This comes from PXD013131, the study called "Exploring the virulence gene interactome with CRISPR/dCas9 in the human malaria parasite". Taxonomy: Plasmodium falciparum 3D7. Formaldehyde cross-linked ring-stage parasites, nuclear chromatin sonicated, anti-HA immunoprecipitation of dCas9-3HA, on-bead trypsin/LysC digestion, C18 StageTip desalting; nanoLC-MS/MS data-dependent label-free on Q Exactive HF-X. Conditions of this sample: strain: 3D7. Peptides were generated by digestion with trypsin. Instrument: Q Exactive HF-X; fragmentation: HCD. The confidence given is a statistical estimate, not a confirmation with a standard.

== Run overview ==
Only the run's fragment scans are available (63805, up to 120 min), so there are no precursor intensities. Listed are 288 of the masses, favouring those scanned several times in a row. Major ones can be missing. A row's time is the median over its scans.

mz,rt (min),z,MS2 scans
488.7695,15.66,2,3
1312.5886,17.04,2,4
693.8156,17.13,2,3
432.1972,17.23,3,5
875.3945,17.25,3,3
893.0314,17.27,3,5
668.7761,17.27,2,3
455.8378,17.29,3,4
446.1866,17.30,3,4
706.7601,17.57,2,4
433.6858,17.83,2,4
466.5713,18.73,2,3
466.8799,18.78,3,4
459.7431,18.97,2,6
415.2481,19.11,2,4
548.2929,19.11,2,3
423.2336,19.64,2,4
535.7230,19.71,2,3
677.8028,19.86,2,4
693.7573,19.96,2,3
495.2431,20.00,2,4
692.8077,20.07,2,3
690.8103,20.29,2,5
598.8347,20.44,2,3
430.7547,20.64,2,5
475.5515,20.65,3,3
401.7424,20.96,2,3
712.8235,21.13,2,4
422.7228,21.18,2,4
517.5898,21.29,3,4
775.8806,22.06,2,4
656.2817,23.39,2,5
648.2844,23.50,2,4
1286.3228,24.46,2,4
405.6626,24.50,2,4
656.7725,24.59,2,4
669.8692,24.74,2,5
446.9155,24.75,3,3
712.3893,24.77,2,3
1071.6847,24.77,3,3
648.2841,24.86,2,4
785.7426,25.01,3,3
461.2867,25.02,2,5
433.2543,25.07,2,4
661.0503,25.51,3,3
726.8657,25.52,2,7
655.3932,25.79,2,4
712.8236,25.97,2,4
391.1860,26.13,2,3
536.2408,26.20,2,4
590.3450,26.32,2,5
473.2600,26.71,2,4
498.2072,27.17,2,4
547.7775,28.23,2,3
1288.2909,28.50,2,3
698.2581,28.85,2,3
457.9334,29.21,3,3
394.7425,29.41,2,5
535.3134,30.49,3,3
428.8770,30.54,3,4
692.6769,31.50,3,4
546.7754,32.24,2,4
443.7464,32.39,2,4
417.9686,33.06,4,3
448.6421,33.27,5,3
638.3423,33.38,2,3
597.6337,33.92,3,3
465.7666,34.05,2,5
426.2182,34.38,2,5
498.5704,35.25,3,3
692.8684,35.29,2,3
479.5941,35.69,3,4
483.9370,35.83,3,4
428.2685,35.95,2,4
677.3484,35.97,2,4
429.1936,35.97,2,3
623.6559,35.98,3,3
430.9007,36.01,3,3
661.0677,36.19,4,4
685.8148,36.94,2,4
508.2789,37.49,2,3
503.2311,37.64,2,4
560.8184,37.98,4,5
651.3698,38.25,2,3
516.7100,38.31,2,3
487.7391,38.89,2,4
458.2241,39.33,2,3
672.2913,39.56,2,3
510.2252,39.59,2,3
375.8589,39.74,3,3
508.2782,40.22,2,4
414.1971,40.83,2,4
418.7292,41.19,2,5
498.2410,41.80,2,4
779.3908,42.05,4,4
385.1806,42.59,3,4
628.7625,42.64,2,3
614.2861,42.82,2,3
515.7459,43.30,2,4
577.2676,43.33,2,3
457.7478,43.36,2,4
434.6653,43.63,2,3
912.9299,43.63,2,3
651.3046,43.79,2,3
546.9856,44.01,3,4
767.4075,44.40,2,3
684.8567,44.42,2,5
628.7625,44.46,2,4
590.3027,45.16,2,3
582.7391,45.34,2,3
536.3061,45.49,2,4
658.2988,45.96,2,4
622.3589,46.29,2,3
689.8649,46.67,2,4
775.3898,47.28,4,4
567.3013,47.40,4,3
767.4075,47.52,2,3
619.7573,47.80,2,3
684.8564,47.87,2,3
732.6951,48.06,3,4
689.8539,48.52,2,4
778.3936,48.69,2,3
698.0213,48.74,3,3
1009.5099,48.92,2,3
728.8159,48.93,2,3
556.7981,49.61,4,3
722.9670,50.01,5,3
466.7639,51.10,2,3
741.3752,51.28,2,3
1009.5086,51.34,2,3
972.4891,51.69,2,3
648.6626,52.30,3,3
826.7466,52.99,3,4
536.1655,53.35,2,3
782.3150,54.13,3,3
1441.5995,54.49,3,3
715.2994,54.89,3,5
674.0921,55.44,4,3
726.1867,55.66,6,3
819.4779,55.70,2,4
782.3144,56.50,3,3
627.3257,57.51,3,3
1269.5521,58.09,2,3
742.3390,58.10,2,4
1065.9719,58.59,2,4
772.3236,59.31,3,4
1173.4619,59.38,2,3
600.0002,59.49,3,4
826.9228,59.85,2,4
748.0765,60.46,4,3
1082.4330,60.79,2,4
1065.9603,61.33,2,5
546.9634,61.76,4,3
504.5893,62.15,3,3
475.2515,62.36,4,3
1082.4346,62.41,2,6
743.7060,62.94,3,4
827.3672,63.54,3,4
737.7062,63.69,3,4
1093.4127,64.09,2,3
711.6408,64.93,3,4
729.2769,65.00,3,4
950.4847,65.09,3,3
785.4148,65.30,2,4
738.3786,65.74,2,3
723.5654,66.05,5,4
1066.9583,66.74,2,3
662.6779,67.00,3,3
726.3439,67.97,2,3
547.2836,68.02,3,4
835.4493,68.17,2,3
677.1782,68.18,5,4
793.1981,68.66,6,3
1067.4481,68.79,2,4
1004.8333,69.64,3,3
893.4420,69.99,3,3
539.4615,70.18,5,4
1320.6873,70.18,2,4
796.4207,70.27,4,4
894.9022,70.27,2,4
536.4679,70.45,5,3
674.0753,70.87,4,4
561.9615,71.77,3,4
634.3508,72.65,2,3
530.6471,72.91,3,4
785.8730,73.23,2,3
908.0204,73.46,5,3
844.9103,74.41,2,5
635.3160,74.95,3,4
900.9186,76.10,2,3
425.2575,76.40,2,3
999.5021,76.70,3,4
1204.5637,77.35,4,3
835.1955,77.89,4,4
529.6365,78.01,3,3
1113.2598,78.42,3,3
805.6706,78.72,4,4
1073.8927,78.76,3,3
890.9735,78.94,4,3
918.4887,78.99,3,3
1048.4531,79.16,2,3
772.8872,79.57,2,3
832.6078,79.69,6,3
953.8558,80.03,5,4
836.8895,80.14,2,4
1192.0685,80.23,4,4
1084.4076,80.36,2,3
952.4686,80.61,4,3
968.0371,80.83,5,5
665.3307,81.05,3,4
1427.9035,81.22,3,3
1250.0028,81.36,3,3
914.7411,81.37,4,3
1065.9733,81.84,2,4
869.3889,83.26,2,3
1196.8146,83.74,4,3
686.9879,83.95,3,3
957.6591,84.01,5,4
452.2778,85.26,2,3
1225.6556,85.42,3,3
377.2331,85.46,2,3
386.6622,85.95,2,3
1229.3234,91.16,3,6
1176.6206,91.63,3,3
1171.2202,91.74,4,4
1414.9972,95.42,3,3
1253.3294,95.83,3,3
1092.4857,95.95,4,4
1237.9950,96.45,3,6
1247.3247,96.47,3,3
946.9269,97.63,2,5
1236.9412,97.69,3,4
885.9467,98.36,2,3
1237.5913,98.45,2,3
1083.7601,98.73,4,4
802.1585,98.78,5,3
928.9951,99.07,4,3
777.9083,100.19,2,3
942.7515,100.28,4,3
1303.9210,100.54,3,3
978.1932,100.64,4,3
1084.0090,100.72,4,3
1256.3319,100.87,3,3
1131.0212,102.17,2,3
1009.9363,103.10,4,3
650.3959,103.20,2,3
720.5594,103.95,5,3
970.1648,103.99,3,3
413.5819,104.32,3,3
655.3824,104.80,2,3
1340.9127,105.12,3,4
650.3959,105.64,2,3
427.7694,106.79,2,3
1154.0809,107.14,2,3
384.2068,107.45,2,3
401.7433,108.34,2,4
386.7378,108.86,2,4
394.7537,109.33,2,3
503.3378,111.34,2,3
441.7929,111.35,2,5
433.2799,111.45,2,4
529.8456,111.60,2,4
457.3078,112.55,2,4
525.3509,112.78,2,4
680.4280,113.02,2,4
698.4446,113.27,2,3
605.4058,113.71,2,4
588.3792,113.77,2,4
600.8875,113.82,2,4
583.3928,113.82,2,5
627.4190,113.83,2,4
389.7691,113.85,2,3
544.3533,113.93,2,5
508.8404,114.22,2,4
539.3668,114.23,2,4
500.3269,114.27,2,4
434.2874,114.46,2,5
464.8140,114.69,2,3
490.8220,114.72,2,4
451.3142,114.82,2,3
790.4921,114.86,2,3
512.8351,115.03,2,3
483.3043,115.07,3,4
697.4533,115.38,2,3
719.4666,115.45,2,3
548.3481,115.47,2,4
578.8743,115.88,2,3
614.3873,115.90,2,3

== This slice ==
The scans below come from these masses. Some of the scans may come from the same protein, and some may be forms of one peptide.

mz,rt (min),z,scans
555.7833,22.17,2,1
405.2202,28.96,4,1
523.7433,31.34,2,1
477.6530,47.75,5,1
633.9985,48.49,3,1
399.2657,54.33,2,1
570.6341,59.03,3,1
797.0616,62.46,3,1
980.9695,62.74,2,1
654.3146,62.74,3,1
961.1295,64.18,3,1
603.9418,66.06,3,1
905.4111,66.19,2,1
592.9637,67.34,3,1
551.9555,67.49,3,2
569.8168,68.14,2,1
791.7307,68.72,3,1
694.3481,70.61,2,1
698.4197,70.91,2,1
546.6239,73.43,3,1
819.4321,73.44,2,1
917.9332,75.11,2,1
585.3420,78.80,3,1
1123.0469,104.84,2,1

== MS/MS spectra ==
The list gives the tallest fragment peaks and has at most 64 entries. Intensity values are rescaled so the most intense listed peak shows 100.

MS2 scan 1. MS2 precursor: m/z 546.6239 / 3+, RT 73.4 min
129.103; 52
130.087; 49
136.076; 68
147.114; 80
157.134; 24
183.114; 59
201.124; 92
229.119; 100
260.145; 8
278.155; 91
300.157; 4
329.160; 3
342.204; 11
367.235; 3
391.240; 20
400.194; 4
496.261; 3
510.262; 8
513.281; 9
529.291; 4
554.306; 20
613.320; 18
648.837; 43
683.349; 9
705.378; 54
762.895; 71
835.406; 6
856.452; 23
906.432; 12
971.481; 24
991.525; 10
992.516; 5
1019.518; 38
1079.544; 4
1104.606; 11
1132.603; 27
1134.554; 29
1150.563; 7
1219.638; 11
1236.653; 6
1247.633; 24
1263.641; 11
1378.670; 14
Peptide: LDLAGRDLTEYLMK [almost certain, 99%]
Labelled peaks:
129.10,y(1)-H2O
130.09,y(1)-NH3
136.08,Y immonium
147.11,y(1)
201.12,a(2)
229.12,b(2)
260.15,y(2)-H2O
278.16,y(2)
300.16,internal DLA
329.16,internal GRD
342.20,b(3)
391.24,y(3)
400.19,internal AGRD
554.31,y(4)
613.32,y(10)^2
648.84,y(11)^2
683.35,y(5)
705.38,y(12)^2
762.90,y(13)^2
1219.64,a(11)
1247.63,b(11)

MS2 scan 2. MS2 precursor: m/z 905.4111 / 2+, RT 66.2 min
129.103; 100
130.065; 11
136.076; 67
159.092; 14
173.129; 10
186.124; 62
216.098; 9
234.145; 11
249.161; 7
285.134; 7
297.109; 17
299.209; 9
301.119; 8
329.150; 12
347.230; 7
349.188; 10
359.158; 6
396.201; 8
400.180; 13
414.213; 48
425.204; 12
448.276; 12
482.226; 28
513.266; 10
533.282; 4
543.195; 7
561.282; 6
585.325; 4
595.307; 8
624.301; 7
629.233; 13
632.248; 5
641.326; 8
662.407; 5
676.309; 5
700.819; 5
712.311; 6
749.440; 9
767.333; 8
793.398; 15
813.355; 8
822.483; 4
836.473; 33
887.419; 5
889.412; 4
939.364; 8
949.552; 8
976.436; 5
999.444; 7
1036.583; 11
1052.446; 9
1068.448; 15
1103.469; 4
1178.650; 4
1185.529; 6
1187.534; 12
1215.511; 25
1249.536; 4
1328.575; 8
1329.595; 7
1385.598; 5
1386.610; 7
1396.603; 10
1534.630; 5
Peptide: IYHFDNDYFIGKYD [almost certain, 99%]
Labelled peaks:
136.08,Y immonium
249.16,a(2)
297.11,y(2)
299.21,internal IGK
349.19,internal GKY
396.20,b(3)-H2O
414.21,b(3)
425.20,y(3)
482.23,y(4)
561.28,b(4)
595.31,y(5)
676.31,b(5)
767.33,y(12)^2
887.42,y(7)-H2O
1068.45,b(8)
1215.51,b(9)
1249.54,y(10)
1328.58,b(10)
1385.60,b(11)
1386.61,b(11) iso1
1396.60,y(11)

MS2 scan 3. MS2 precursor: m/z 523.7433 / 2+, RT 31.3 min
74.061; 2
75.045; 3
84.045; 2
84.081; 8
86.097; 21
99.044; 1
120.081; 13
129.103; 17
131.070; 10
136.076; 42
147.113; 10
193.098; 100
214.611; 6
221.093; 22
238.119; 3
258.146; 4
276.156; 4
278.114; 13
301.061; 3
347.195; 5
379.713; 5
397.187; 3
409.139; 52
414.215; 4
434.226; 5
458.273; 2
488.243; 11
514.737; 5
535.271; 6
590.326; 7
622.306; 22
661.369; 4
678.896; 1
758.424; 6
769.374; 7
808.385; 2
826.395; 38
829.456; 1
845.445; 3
Peptide: GYGFSTSAEK [almost certain, 99%]
Labelled peaks:
74.06,T immonium
84.05,E-H2O immonium
84.08,K-NH3 immonium
120.08,F immonium
129.10,y(1)-H2O
136.08,Y immonium
147.11,y(1)
193.10,a(2)
221.09,b(2)
258.15,y(2)-H2O
276.16,y(2)
278.11,b(3)
347.20,y(3)
434.23,y(4)
514.74,precursor-H2O^2
535.27,y(5)
622.31,y(6)
769.37,y(7)
808.39,y(8)-H2O
826.40,y(8)

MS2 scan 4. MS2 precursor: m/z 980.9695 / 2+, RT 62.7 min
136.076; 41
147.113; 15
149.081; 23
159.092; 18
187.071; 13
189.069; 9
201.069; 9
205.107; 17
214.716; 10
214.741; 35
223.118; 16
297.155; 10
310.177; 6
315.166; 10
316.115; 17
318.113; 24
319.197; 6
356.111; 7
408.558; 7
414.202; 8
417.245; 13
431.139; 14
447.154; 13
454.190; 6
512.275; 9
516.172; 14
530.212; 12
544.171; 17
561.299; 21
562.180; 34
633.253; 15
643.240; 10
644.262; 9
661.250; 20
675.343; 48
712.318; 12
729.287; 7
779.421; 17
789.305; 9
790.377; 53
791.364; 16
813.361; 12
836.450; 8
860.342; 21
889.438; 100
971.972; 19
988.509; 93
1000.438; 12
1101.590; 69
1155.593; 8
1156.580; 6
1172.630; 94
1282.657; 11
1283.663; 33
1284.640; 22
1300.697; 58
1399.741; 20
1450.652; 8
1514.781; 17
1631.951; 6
Peptide: MGEEDVQALVVDNGSGNVK [almost certain, 99%]
Labelled peaks:
147.11,y(1)
187.07,internal GE
189.07,b(2)
316.12,internal GEE
318.11,b(3)
417.25,y(4)
431.14,internal GEED
447.15,b(4)
544.17,b(5)-H2O
561.30,y(6)
562.18,b(5)
633.25,a(6)
643.24,b(6)-H2O
661.25,b(6)
675.34,y(7)
789.31,b(7)
790.38,y(8)
860.34,b(8)
889.44,y(9)
971.97,precursor-H2O^2
988.51,y(10)
1101.59,y(11)
1155.59,y(12)-NH3
1172.63,y(12)
1283.66,y(13)-NH3
1300.70,y(13)
1399.74,y(14)
1514.78,y(15)

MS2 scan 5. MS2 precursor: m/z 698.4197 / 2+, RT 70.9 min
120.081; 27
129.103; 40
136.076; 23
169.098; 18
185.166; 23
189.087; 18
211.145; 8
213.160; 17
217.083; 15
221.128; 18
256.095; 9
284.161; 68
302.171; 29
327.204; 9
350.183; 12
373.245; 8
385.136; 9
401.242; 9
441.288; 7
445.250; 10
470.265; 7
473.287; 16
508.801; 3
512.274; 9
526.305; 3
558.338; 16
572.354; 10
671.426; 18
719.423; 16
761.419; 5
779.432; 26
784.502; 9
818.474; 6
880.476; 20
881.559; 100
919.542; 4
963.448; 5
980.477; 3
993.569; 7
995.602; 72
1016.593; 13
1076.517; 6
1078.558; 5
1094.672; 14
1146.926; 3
Peptide: STLVNPIIINVGR [almost certain, 99%]
Labelled peaks:
185.17,internal LV-CO
189.09,b(2)
211.15,internal PI
213.16,internal LV
284.16,b(3)-H2O
302.17,b(3)
327.20,internal LVN
373.25,a(4)
401.24,b(4)
441.29,y(8)^2
445.25,y(4)
558.34,y(5)
671.43,y(6)
784.50,y(7)
881.56,y(8)
995.60,y(9)
1094.67,y(10)

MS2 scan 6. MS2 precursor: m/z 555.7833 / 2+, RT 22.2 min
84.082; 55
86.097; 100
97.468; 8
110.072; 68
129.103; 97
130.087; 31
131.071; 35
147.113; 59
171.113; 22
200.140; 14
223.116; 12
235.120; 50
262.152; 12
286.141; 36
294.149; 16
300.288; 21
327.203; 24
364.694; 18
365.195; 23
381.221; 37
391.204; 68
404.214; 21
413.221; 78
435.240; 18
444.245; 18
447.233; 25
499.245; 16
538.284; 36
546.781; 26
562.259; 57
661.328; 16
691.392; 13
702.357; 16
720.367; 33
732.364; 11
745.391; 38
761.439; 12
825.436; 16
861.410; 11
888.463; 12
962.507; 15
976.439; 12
Peptide: IGDPHTVPM[Oxidation]K [almost certain, 99%]
Labelled peaks:
84.08,K-NH3 immonium
86.10,L/I immonium
110.07,H immonium
129.10,y(1)-H2O
130.09,y(1)-NH3
147.11,y(1)
171.11,b(2)
235.12,internal PH
286.14,b(3)
294.15,y(2)
327.20,y(3)-CH4SO
364.69,y(6)^2
381.22,y(7)-CH4SO^2
391.20,y(3)
404.21,y(7)-H2O^2
413.22,y(7)^2
435.24,internal PHTV
499.25,y(9)^2
546.78,precursor-H2O^2
702.36,b(7)-H2O
720.37,b(7)
761.44,y(7)-CH4SO
825.44,y(7)

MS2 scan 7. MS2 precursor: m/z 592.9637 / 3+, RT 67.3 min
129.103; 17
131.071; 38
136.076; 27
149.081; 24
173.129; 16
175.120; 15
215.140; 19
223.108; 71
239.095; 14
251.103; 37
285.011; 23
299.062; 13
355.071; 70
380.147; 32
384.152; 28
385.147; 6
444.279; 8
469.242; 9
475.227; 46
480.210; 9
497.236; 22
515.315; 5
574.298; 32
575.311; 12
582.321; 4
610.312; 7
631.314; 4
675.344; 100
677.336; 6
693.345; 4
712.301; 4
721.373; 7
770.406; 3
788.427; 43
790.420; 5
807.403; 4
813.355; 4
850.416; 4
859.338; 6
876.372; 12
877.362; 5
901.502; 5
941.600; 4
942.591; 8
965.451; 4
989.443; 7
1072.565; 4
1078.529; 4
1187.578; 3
Peptide: SYELPDGNIITVGNER [almost certain, 99%]
Labelled peaks:
136.08,Y immonium
175.12,y(1)
215.14,internal IT
223.11,a(2)
251.10,b(2)
380.15,b(3)
384.15,internal PDGN
475.23,y(4)
497.24,internal PDGNI
574.30,y(5)
675.34,y(6)
770.41,y(7)-H2O
788.43,y(7)
859.34,b(8)-NH3
876.37,b(8)
901.50,y(8)
989.44,b(9)
1072.57,y(10)
1187.58,y(11)

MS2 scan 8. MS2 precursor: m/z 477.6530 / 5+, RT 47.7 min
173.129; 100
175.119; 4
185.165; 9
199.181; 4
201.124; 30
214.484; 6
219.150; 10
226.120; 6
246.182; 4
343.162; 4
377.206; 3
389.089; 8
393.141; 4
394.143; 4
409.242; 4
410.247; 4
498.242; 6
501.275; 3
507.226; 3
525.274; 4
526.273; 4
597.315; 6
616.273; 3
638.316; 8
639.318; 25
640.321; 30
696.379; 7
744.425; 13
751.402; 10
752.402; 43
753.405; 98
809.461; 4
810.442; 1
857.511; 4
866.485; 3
Peptide: FVEFNKDPLNQDKIVVAHDR [highly likely, 90%]
Labelled peaks:
175.12,y(1)
219.15,a(2)
498.24,y(4)
597.32,y(5)
696.38,y(6)
809.46,y(7)

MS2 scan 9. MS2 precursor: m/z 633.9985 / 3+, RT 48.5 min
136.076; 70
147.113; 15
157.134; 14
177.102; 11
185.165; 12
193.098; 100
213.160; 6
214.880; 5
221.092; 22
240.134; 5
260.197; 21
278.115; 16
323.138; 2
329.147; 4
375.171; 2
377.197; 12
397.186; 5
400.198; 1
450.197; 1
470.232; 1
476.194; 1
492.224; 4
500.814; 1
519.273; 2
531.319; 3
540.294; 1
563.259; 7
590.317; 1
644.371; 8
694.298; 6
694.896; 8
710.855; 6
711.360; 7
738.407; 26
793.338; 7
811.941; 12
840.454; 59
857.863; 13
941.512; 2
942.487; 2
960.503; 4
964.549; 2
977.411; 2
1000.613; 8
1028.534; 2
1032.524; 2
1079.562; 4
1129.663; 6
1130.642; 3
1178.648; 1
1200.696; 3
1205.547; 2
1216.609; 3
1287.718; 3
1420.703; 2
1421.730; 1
Compared with scan 3, the neutral mass is about 853.50 Da heavier. Recurring here: that scan's b(2), b(3) and y(1). Shifted by that mass: that scan's y(2) to 1129.66 (y(9) here), y(3) to 1200.70 (y(10) here), y(4) to 1287.72 (y(11) here).
Peptide: GYGFSTSAEKEIVRDIK [almost certain, 99%]
Labelled peaks:
136.08,Y immonium
147.11,y(1)
185.17,internal IV-CO
193.10,a(2)
213.16,internal IV
221.09,b(2)
260.20,y(2)
278.12,b(3)
500.81,y(8)^2
644.37,y(11)^2
694.90,y(12)^2
738.41,y(13)^2
811.94,y(14)^2
840.45,y(15)^2
1000.61,y(8)
1129.66,y(9)
1200.70,y(10)
1287.72,y(11)
Likely co-fragmented peptide: LAEQAERYDEMADAMR/3 at m/z 633.62, with y(3) 377.20, y(4) 492.22, y(5) 563.26, y(6) 694.30, b(10) 1205.55

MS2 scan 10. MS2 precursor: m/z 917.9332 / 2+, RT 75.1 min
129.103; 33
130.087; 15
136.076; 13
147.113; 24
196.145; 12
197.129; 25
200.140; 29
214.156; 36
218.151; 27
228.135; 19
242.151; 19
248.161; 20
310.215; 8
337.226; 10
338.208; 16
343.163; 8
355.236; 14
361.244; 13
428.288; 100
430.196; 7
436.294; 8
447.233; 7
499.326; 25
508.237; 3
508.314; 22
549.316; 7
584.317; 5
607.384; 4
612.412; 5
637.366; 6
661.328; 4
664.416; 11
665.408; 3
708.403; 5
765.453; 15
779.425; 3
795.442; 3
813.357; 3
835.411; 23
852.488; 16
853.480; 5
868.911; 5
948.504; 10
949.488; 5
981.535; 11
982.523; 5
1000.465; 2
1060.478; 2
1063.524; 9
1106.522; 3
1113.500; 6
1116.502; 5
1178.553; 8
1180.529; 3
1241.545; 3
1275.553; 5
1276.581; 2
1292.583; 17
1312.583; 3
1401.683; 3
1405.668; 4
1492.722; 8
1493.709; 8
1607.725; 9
Peptide: NLDSLNDDIGNDLNFR [almost certain, 99%]
Labelled peaks:
200.14,a(2)
228.14,b(2)
343.16,b(3)
430.20,b(4)
549.32,y(4)
835.41,y(7)
948.50,y(8)
1000.47,b(9)
1063.52,y(9)
1178.55,y(10)
1275.55,y(11)-NH3
1292.58,y(11)
1405.67,y(12)
1492.72,y(13)
1607.73,y(14)

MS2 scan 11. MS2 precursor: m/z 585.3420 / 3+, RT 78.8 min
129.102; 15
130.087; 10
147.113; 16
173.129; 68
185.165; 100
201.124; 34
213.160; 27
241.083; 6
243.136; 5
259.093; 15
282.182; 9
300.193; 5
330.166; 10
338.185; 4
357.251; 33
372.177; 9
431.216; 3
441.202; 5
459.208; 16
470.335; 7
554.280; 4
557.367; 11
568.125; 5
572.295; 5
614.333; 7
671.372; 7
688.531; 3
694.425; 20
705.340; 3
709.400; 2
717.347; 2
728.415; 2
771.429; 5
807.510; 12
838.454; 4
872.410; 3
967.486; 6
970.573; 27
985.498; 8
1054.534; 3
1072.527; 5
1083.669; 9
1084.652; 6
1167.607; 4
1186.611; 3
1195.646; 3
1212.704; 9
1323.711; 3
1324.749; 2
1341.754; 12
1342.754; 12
Peptide: IVSIEEIYLHSLPIK [almost certain, 99%]
Labelled peaks:
129.10,y(1)-H2O
130.09,y(1)-NH3
147.11,y(1)
173.13,internal SI-CO
185.17,a(2)
201.12,internal SI
213.16,b(2)
241.08,internal EE-H2O
243.14,internal IE
259.09,internal EE
282.18,b(3)-H2O
300.19,b(3)
330.17,internal SIE
338.19,internal LHS
357.25,y(3)
372.18,internal IEE
459.21,internal SIEE
470.34,y(4)
557.37,y(5)
694.43,y(6)
771.43,y(13)^2
807.51,y(7)
970.57,y(8)
1083.67,y(9)
1212.70,y(10)
1341.75,y(11)
1342.75,y(11) iso1

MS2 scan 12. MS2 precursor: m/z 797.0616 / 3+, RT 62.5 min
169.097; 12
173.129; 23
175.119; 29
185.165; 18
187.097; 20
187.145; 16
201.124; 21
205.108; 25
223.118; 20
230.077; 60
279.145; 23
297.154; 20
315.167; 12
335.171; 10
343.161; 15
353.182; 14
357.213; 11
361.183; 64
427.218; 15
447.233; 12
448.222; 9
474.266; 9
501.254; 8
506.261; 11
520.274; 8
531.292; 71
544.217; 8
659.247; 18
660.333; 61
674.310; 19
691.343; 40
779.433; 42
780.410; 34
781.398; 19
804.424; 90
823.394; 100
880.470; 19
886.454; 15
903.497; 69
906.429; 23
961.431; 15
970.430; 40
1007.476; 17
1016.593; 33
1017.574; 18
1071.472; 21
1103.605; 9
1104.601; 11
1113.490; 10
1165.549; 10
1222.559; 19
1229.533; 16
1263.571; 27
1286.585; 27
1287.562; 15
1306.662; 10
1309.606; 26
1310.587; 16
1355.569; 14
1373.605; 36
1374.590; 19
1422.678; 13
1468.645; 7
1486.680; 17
Peptide: KDLYGNIVLSGGTTM[Oxidation]YEGIGER [almost certain, 99%]
Labelled peaks:
173.13,internal LS-CO
175.12,y(1)
201.12,internal LS
315.17,internal LSGG
357.21,b(3)
361.18,y(3)
448.22,internal LYGN
474.27,y(4)
520.27,b(4)
531.29,y(5)
660.33,y(6)
674.31,b(6)-NH3
691.34,b(6)
804.42,b(7)
823.39,y(7)
886.45,b(8)-NH3
903.50,b(8)
906.43,y(8)-CH4SO
970.43,y(8)
1007.48,y(9)-CH4SO
1016.59,b(9)
1071.47,y(9)
1103.61,b(10)
1104.60,b(10) iso1
1165.55,y(11)-CH4SO
1229.53,y(11)
1286.59,y(12)
1309.61,y(13)-CH4SO
1355.57,y(13)-H2O
1373.61,y(13)
1422.68,y(14)-CH4SO
1468.65,y(14)-H2O
1486.68,y(14)

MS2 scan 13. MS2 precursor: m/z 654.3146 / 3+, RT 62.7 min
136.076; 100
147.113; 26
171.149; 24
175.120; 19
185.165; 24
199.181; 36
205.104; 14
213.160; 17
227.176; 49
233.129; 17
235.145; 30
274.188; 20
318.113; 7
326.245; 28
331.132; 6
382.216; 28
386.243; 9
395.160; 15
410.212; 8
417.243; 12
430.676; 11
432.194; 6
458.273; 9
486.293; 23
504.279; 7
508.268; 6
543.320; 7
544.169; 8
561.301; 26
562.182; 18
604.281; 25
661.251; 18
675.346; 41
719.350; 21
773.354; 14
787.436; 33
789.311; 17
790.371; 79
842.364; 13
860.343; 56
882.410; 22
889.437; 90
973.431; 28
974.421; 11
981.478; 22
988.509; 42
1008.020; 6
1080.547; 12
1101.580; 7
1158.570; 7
The same neutral mass as scan 4, at another charge and at about the same time. Shared peaks include that scan's y(1), y(4), y(6), y(7), y(8), y(9), y(10) and y(11).
Peptide: MGEEDVQALVVDNGSGNVK [almost certain, 99%]
Labelled peaks:
147.11,y(1)
185.17,internal LV-CO
213.16,internal LV
318.11,b(3)
417.24,y(4)
504.28,y(5)
544.17,b(5)-H2O
561.30,y(6)
562.18,b(5)
661.25,b(6)
675.35,y(7)
789.31,b(7)
790.37,y(8)
860.34,b(8)
889.44,y(9)
973.43,b(9)
988.51,y(10)
1101.58,y(11)

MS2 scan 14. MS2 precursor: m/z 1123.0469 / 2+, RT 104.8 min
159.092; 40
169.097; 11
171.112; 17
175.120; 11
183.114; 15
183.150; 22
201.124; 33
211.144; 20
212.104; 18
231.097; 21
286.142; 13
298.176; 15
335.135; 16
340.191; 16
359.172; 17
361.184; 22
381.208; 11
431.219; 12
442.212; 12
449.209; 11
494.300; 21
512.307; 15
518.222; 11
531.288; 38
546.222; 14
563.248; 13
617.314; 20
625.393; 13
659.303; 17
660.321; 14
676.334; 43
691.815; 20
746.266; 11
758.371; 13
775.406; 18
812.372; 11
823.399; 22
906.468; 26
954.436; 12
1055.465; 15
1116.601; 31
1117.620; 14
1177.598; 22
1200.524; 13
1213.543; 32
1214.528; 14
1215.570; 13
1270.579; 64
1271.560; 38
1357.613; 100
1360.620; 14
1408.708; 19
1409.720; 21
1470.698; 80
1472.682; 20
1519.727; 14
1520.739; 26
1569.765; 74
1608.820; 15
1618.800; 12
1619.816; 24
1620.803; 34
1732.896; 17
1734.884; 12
Relative to scan 12, the neutral mass is about 144.08 Da lighter. The peaks in common include that scan's y(1), y(3), y(5) and y(7).
Peptide: DLYGNIVLSGGTTMYEGIGER [almost certain, 99%]
Labelled peaks:
171.11,internal GI
175.12,y(1)
201.12,a(2)
335.14,internal YGN
361.18,y(3)
449.21,b(4)
531.29,y(5)
546.22,b(5)-NH3
563.25,b(5)
659.30,b(6)-NH3
676.33,b(6)
758.37,b(7)-NH3
775.41,b(7)
823.40,y(7)
954.44,y(8)
1213.54,y(11)
1270.58,y(12)
1357.61,y(13)
1470.70,y(14)
1569.77,y(15)

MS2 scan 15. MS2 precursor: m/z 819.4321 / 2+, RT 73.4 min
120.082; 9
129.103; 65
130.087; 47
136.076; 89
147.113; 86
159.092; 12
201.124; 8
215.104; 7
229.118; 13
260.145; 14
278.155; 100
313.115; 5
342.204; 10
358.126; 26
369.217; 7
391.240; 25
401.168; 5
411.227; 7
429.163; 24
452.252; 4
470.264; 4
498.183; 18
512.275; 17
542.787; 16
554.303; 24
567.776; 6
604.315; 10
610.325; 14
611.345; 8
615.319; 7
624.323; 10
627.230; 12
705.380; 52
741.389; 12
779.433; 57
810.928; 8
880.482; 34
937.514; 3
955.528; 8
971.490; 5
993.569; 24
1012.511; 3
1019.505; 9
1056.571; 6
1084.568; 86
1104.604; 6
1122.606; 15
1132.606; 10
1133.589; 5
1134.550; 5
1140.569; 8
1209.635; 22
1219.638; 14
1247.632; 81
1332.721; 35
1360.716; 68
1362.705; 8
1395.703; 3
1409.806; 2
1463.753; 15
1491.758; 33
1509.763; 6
Same neutral mass as scan 1, in a different charge state and at about the same time. The peaks in common include that scan's b(2), b(3), b(11), y(1), y(2), y(3), y(4) and y(12)^2.
Peptide: LDLAGRDLTEYLMK [almost certain, 99%]
Labelled peaks:
129.10,y(1)-H2O
130.09,y(1)-NH3
136.08,Y immonium
147.11,y(1)
201.12,a(2)
229.12,b(2)
260.15,y(2)-H2O
278.16,y(2)
342.20,b(3)
391.24,y(3)
452.25,b(5)-H2O
470.26,b(5)
542.79,b(10)^2
554.30,y(4)
604.32,y(10)-H2O^2
615.32,b(11)-H2O^2
624.32,b(11)^2
705.38,y(12)^2
741.39,b(7)
810.93,precursor-NH3^2
937.51,b(9)-H2O
955.53,b(9)
1012.51,y(8)
1056.57,a(10)
1084.57,b(10)
1219.64,a(11)
1247.63,b(11)
1332.72,a(12)
1360.72,b(12)
1491.76,b(13)

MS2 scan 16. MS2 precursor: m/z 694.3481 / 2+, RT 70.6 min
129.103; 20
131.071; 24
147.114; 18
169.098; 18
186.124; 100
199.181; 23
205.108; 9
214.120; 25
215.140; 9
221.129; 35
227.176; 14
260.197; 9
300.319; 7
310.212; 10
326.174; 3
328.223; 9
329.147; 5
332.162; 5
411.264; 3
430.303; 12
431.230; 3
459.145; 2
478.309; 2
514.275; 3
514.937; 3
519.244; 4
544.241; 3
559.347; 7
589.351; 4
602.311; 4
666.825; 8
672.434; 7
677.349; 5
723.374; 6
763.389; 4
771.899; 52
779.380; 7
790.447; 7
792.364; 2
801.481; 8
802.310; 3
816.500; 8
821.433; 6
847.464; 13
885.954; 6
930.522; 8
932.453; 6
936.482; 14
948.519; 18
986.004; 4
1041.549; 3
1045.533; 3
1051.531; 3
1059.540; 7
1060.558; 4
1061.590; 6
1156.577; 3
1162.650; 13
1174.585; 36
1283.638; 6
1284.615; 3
Peptide: NVDEEELEGLLK [almost certain, 99%]
Labelled peaks:
129.10,y(1)-H2O
147.11,y(1)
186.12,a(2)
214.12,b(2)
260.20,y(2)
329.15,b(3)
430.30,y(4)
559.35,y(5)
672.43,y(6)
801.48,y(7)
930.52,y(8)
1041.55,y(9)-H2O
1156.58,y(10)-H2O
1174.59,y(10)

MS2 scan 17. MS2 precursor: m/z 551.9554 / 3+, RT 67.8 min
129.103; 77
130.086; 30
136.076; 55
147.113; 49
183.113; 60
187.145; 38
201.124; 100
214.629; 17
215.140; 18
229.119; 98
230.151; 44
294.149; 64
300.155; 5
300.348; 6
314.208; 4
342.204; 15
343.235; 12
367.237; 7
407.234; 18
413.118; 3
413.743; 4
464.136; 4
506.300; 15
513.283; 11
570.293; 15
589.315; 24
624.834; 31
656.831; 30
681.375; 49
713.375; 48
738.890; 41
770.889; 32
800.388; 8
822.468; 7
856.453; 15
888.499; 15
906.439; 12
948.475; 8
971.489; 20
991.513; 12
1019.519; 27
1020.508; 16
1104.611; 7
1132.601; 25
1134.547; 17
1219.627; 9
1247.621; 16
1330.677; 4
Compared with scan 1, this peptide measures about 15.99 Da heavier. The peaks in common include that scan's b(2), b(3), b(11) and y(1). Moved by the same mass, divided by the ion's charge: that scan's y(2) to 294.15, y(3) to 407.23, y(4) to 570.29, y(11)^2 to 656.83, y(12)^2 to 713.38.
Peptide: LDLAGRDLTEYLM[Oxidation]K [almost certain, 99%]
Labelled peaks:
129.10,y(1)-H2O
130.09,y(1)-NH3
136.08,Y immonium
147.11,y(1)
187.15,internal LT-CO
201.12,a(2)
215.14,internal LT
229.12,b(2)
230.15,y(2)-CH4SO
294.15,y(2)
300.16,internal DLA
314.21,a(3)
342.20,b(3)
343.24,y(3)-CH4SO
407.23,y(3)
506.30,y(4)-CH4SO
570.29,y(4)
624.83,y(11)-CH4SO^2
656.83,y(11)^2
681.38,y(12)-CH4SO^2
713.38,y(12)^2
738.89,y(13)-CH4SO^2
770.89,y(13)^2
800.39,y(6)
1219.63,a(11)
1247.62,b(11)

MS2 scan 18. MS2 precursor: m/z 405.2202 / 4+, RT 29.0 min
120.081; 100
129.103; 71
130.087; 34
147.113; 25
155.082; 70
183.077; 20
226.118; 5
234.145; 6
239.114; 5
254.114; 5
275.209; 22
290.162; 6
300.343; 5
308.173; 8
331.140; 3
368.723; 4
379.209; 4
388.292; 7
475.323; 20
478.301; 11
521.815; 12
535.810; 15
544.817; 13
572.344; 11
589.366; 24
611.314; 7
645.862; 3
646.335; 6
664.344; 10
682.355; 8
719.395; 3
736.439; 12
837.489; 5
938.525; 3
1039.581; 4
Peptide: EAAGIHTTTFNSIKK [almost certain, 99%]
Labelled peaks:
120.08,F immonium
129.10,y(1)-H2O
130.09,y(1)-NH3
147.11,y(1)
183.08,b(2)-H2O
239.11,internal HT
254.11,b(3)-H2O
275.21,y(2)
308.17,internal GIH
368.72,y(6)^2
379.21,internal AGIH
388.29,y(3)
475.32,y(4)
572.34,y(5)-NH3
589.37,y(5)
736.44,y(6)
837.49,y(7)
938.53,y(8)
1039.58,y(9)

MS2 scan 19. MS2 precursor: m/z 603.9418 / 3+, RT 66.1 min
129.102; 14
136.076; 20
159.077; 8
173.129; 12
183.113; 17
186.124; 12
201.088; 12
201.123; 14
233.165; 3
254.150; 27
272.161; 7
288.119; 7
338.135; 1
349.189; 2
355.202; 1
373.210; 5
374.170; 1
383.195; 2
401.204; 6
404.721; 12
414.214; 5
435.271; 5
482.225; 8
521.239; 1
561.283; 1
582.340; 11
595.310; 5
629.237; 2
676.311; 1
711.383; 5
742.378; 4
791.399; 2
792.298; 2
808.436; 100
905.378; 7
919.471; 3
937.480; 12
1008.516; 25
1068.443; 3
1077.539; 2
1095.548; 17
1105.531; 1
Same neutral mass as scan 2, at another charge and at about the same time. Shared peaks include scan 2's b(3), b(4), b(5), b(8), y(4) and y(5).
Peptide: IYHFDNDYFIGKYD [highly likely, 90%]
Labelled peaks:
136.08,Y immonium
414.21,b(3)
482.23,y(4)
561.28,b(4)
595.31,y(5)
676.31,b(5)
742.38,y(6)
905.38,b(7)
1068.44,b(8)
Likely co-fragmented peptide: LSAEPEFFIR/2 at m/z 604.82, with b(2) 201.12, b(3) 272.16, b(4) 401.20, y(3) 435.27, y(4) 582.34, y(5) 711.38, y(6) 808.44, y(7) 937.48, y(8) 1008.52, y(9) 1095.55

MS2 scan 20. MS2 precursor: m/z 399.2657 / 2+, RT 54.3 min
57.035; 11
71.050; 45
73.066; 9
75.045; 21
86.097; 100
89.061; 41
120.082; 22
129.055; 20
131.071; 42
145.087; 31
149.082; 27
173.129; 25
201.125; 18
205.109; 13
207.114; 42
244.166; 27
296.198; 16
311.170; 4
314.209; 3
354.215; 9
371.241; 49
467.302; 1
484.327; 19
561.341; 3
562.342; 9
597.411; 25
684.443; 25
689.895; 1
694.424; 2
Peptide: LSLIPVR [almost certain, 98%]
Labelled peaks:
86.10,L/I immonium
173.13,a(2)
201.13,b(2)
296.20,b(3)-H2O
314.21,b(3)
354.22,y(3)-NH3
371.24,y(3)
467.30,y(4)-NH3
484.33,y(4)
597.41,y(5)
684.44,y(6)

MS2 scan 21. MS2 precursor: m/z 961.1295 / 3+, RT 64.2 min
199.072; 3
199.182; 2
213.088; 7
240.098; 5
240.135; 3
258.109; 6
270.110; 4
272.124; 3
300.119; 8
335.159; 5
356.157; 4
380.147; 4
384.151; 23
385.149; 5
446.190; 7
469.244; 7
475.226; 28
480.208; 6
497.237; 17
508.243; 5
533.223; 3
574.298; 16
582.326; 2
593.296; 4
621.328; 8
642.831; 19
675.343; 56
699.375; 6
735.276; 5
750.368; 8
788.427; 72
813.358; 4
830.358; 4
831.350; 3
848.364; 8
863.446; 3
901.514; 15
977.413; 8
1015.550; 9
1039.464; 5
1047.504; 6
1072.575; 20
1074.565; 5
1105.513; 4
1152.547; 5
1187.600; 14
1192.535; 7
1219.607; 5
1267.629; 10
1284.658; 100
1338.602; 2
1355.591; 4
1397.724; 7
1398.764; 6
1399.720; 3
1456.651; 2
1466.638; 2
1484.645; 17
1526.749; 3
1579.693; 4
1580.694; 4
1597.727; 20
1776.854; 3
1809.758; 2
Relative to scan 7, the neutral mass is about 1104.50 Da heavier. The peaks in common include scan 7's y(4), y(5), y(6), y(7), y(8), y(10) and y(11). Moved by the same mass: scan 7's b(2) to 1355.59 (b(12) here), b(3) to 1484.65 (b(13) here).
Peptide: TSEQSSDIEKSYELPDGNIITVGNER [almost certain, 99%]
Labelled peaks:
213.09,internal PD
240.10,internal EQ-H2O
258.11,internal EQ
270.11,internal PDG
300.12,b(3)-H2O
380.15,internal SYE
384.15,internal PDGN
446.19,b(4)
475.23,y(4)
497.24,internal PDGNI
508.24,internal EKSY
533.22,b(5)
574.30,y(5)
642.83,y(12)^2
675.34,y(6)
699.38,y(13)^2
735.28,b(7)
788.43,y(7)
830.36,b(8)-H2O
831.35,b(8)-NH3
848.36,b(8)
901.51,y(8)
977.41,b(9)
1015.55,y(9)
1072.58,y(10)
1105.51,b(10)
1187.60,y(11)
1192.54,b(11)
1267.63,y(12)-NH3
1284.66,y(12)
1355.59,b(12)
1397.72,y(13)
1456.65,a(13)
1466.64,b(13)-H2O
1484.65,b(13)
1579.69,b(14)-H2O
1580.69,b(14)-NH3
1597.73,b(14)
1776.85,y(16)

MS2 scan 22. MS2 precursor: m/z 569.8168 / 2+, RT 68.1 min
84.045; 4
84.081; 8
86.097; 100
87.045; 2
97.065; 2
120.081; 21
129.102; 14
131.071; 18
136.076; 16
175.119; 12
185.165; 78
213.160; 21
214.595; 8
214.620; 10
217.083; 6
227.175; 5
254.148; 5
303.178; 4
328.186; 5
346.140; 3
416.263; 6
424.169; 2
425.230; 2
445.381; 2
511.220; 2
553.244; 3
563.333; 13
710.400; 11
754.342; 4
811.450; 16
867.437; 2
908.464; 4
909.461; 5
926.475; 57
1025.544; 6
Peptide: LVDTFFLQR [almost certain, 99%]
Labelled peaks:
84.05,Q-NH3 immonium
86.10,L/I immonium
120.08,F immonium
175.12,y(1)
185.17,a(2)
213.16,b(2)
217.08,internal DT
303.18,y(2)
328.19,b(3)
416.26,y(3)
511.22,internal DTFF
563.33,y(4)
710.40,y(5)
811.45,y(6)
908.46,y(7)-H2O
909.46,y(7)-H2O iso1
926.48,y(7)
1025.54,y(8)

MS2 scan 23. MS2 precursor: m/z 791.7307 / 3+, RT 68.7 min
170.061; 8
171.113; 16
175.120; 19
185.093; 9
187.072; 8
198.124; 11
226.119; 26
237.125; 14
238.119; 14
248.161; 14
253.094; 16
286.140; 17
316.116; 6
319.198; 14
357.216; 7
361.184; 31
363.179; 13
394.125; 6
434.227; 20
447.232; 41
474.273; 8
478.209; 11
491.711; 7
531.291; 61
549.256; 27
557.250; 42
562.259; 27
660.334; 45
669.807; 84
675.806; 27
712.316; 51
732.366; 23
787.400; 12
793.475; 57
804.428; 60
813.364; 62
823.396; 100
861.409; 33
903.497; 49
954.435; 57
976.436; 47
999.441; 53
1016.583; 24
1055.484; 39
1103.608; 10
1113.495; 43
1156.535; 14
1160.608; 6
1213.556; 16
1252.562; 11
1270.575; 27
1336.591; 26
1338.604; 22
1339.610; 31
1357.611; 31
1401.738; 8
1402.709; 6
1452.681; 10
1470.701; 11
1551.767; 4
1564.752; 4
Relative to scan 12, the neutral mass is about 15.99 Da lighter. The peaks in common include that scan's b(9), b(10), y(1), y(3), y(4), y(5), y(6) and y(7). Shifted by that mass: scan 12's y(8) to 954.44, y(9) to 1055.48, y(11) to 1213.56, y(12) to 1270.58, y(13) to 1357.61.
Peptide: KDLYGNIVLSGGTTMYEGIGER [almost certain, 99%]
Labelled peaks:
171.11,internal GI
175.12,y(1)
187.07,internal EG
226.12,b(2)-H2O
357.22,b(3)
361.18,y(3)
474.27,y(4)
531.29,y(5)
660.33,y(6)
787.40,b(7)-NH3
804.43,b(7)
823.40,y(7)
903.50,b(8)
954.44,y(8)
1016.58,b(9)
1055.48,y(9)
1103.61,b(10)
1156.54,y(10)
1213.56,y(11)
1252.56,y(12)-H2O
1270.58,y(12)
1339.61,y(13)-H2O
1357.61,y(13)
1401.74,b(14)-H2O
1452.68,y(14)-H2O
1470.70,y(14)
1551.77,y(15)-H2O

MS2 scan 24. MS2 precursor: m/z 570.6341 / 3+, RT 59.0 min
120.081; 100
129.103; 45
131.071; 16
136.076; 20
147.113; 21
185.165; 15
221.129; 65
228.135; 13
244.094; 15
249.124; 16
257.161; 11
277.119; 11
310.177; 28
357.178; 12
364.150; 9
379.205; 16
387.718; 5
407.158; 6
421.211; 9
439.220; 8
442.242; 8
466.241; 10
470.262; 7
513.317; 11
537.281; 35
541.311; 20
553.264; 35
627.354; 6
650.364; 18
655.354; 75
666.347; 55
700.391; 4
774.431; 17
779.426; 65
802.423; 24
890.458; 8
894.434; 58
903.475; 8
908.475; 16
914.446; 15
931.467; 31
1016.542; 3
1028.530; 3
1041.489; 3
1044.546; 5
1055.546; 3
Peptide: LRDGVNFEIINEYK [almost certain, 99%]
Labelled peaks:
120.08,F immonium
129.10,y(1)-H2O
136.08,Y immonium
147.11,y(1)
228.14,internal IN
244.09,internal NE
249.12,internal FE-CO
277.12,internal FE
310.18,y(2)
357.18,internal INE
407.16,internal NEY
421.21,y(3)-H2O
439.22,y(3)
442.24,b(4)
466.24,b(8)^2
470.26,internal EIIN
513.32,a(5)
541.31,b(5)
553.26,y(4)
655.35,b(6)
666.35,y(5)
774.43,a(7)
779.43,y(6)
802.42,b(7)
890.46,y(7)-H2O
903.48,a(8)
908.48,y(7)
914.45,b(8)-NH3
931.47,b(8)
1044.55,b(9)
1055.55,y(8)

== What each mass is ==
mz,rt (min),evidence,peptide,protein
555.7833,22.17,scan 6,IGDPHTVPM[Oxidation]K,Small ribosomal subunit protein uS5 (Q8IL02)
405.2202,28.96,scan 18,EAAGIHTTTFNSIKK,ACT1
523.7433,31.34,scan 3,GYGFSTSAEK,ACT1
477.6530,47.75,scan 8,FVEFNKDPLNQDKIVVAHDR,Eukaryotic translation initiation factor 3 subunit I (Q8IBT2)
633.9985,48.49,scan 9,GYGFSTSAEKEIVRDIK,ACT1
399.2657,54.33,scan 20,LSLIPVR,Small ribosomal subunit protein uS5 (Q8IL02)
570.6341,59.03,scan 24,LRDGVNFEIINEYK,Eukaryotic translation initiation factor 3 subunit I (Q8IBT2)
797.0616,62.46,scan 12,KDLYGNIVLSGGTTM[Oxidation]YEGIGER,ACT1
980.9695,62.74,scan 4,MGEEDVQALVVDNGSGNVK,ACT1
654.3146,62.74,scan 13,MGEEDVQALVVDNGSGNVK,ACT1
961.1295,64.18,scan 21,TSEQSSDIEKSYELPDGNIITVGNER,ACT1
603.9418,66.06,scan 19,IYHFDNDYFIGKYD,Eukaryotic translation initiation factor 3 subunit I (Q8IBT2)
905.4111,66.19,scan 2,IYHFDNDYFIGKYD,Eukaryotic translation initiation factor 3 subunit I (Q8IBT2)
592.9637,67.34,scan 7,SYELPDGNIITVGNER,ACT1
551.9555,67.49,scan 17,LDLAGRDLTEYLM[Oxidation]K,ACT1
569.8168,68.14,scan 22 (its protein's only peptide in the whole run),LVDTFFLQR,"Zinc finger (CCCH type) protein, putative (A0A5K1K8E3) (rests on one peptide)"
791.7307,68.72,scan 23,KDLYGNIVLSGGTTMYEGIGER,ACT1
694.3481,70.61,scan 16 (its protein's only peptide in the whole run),NVDEEELEGLLK,"Vacuole membrane protein 1, putative (Q8IK92) (rests on one peptide)"
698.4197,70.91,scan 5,STLVNPIIINVGR,RNA helicase (A0A5K1K8X8)
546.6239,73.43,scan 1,LDLAGRDLTEYLMK,ACT1
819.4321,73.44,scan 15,LDLAGRDLTEYLMK,ACT1
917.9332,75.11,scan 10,NLDSLNDDIGNDLNFR,AP2 domain transcription factor AP2-EXP (Q8IKH2)
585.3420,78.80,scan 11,IVSIEEIYLHSLPIK,Small ribosomal subunit protein uS5 (Q8IL02)
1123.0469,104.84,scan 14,DLYGNIVLSGGTTMYEGIGER,ACT1

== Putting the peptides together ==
- Scans 1, 3, 4, 7, 9, 12, 13, 14, 15, 17, 18, 21 and 23: 9 peptides of Actin-1 (ACT1, Q8I4X0). These scans cover residues 1-19, 179-192, 198-214, 230-255, 271-285 and 292-313 of its 376 residues.
- Scans 2, 8, 19 and 24: 3 peptides of Eukaryotic translation initiation factor 3 subunit I (PF3D7_0716800, Q8IBT2). These scans cover residues 97-116, 210-223 and 314-327 of its 327 residues.
- Scans 6, 11 and 20: 3 peptides of Small ribosomal subunit protein uS5 (PF3D7_1447000, Q8IL02). These scans cover residues 56-70, 146-152 and 160-169 of its 272 residues.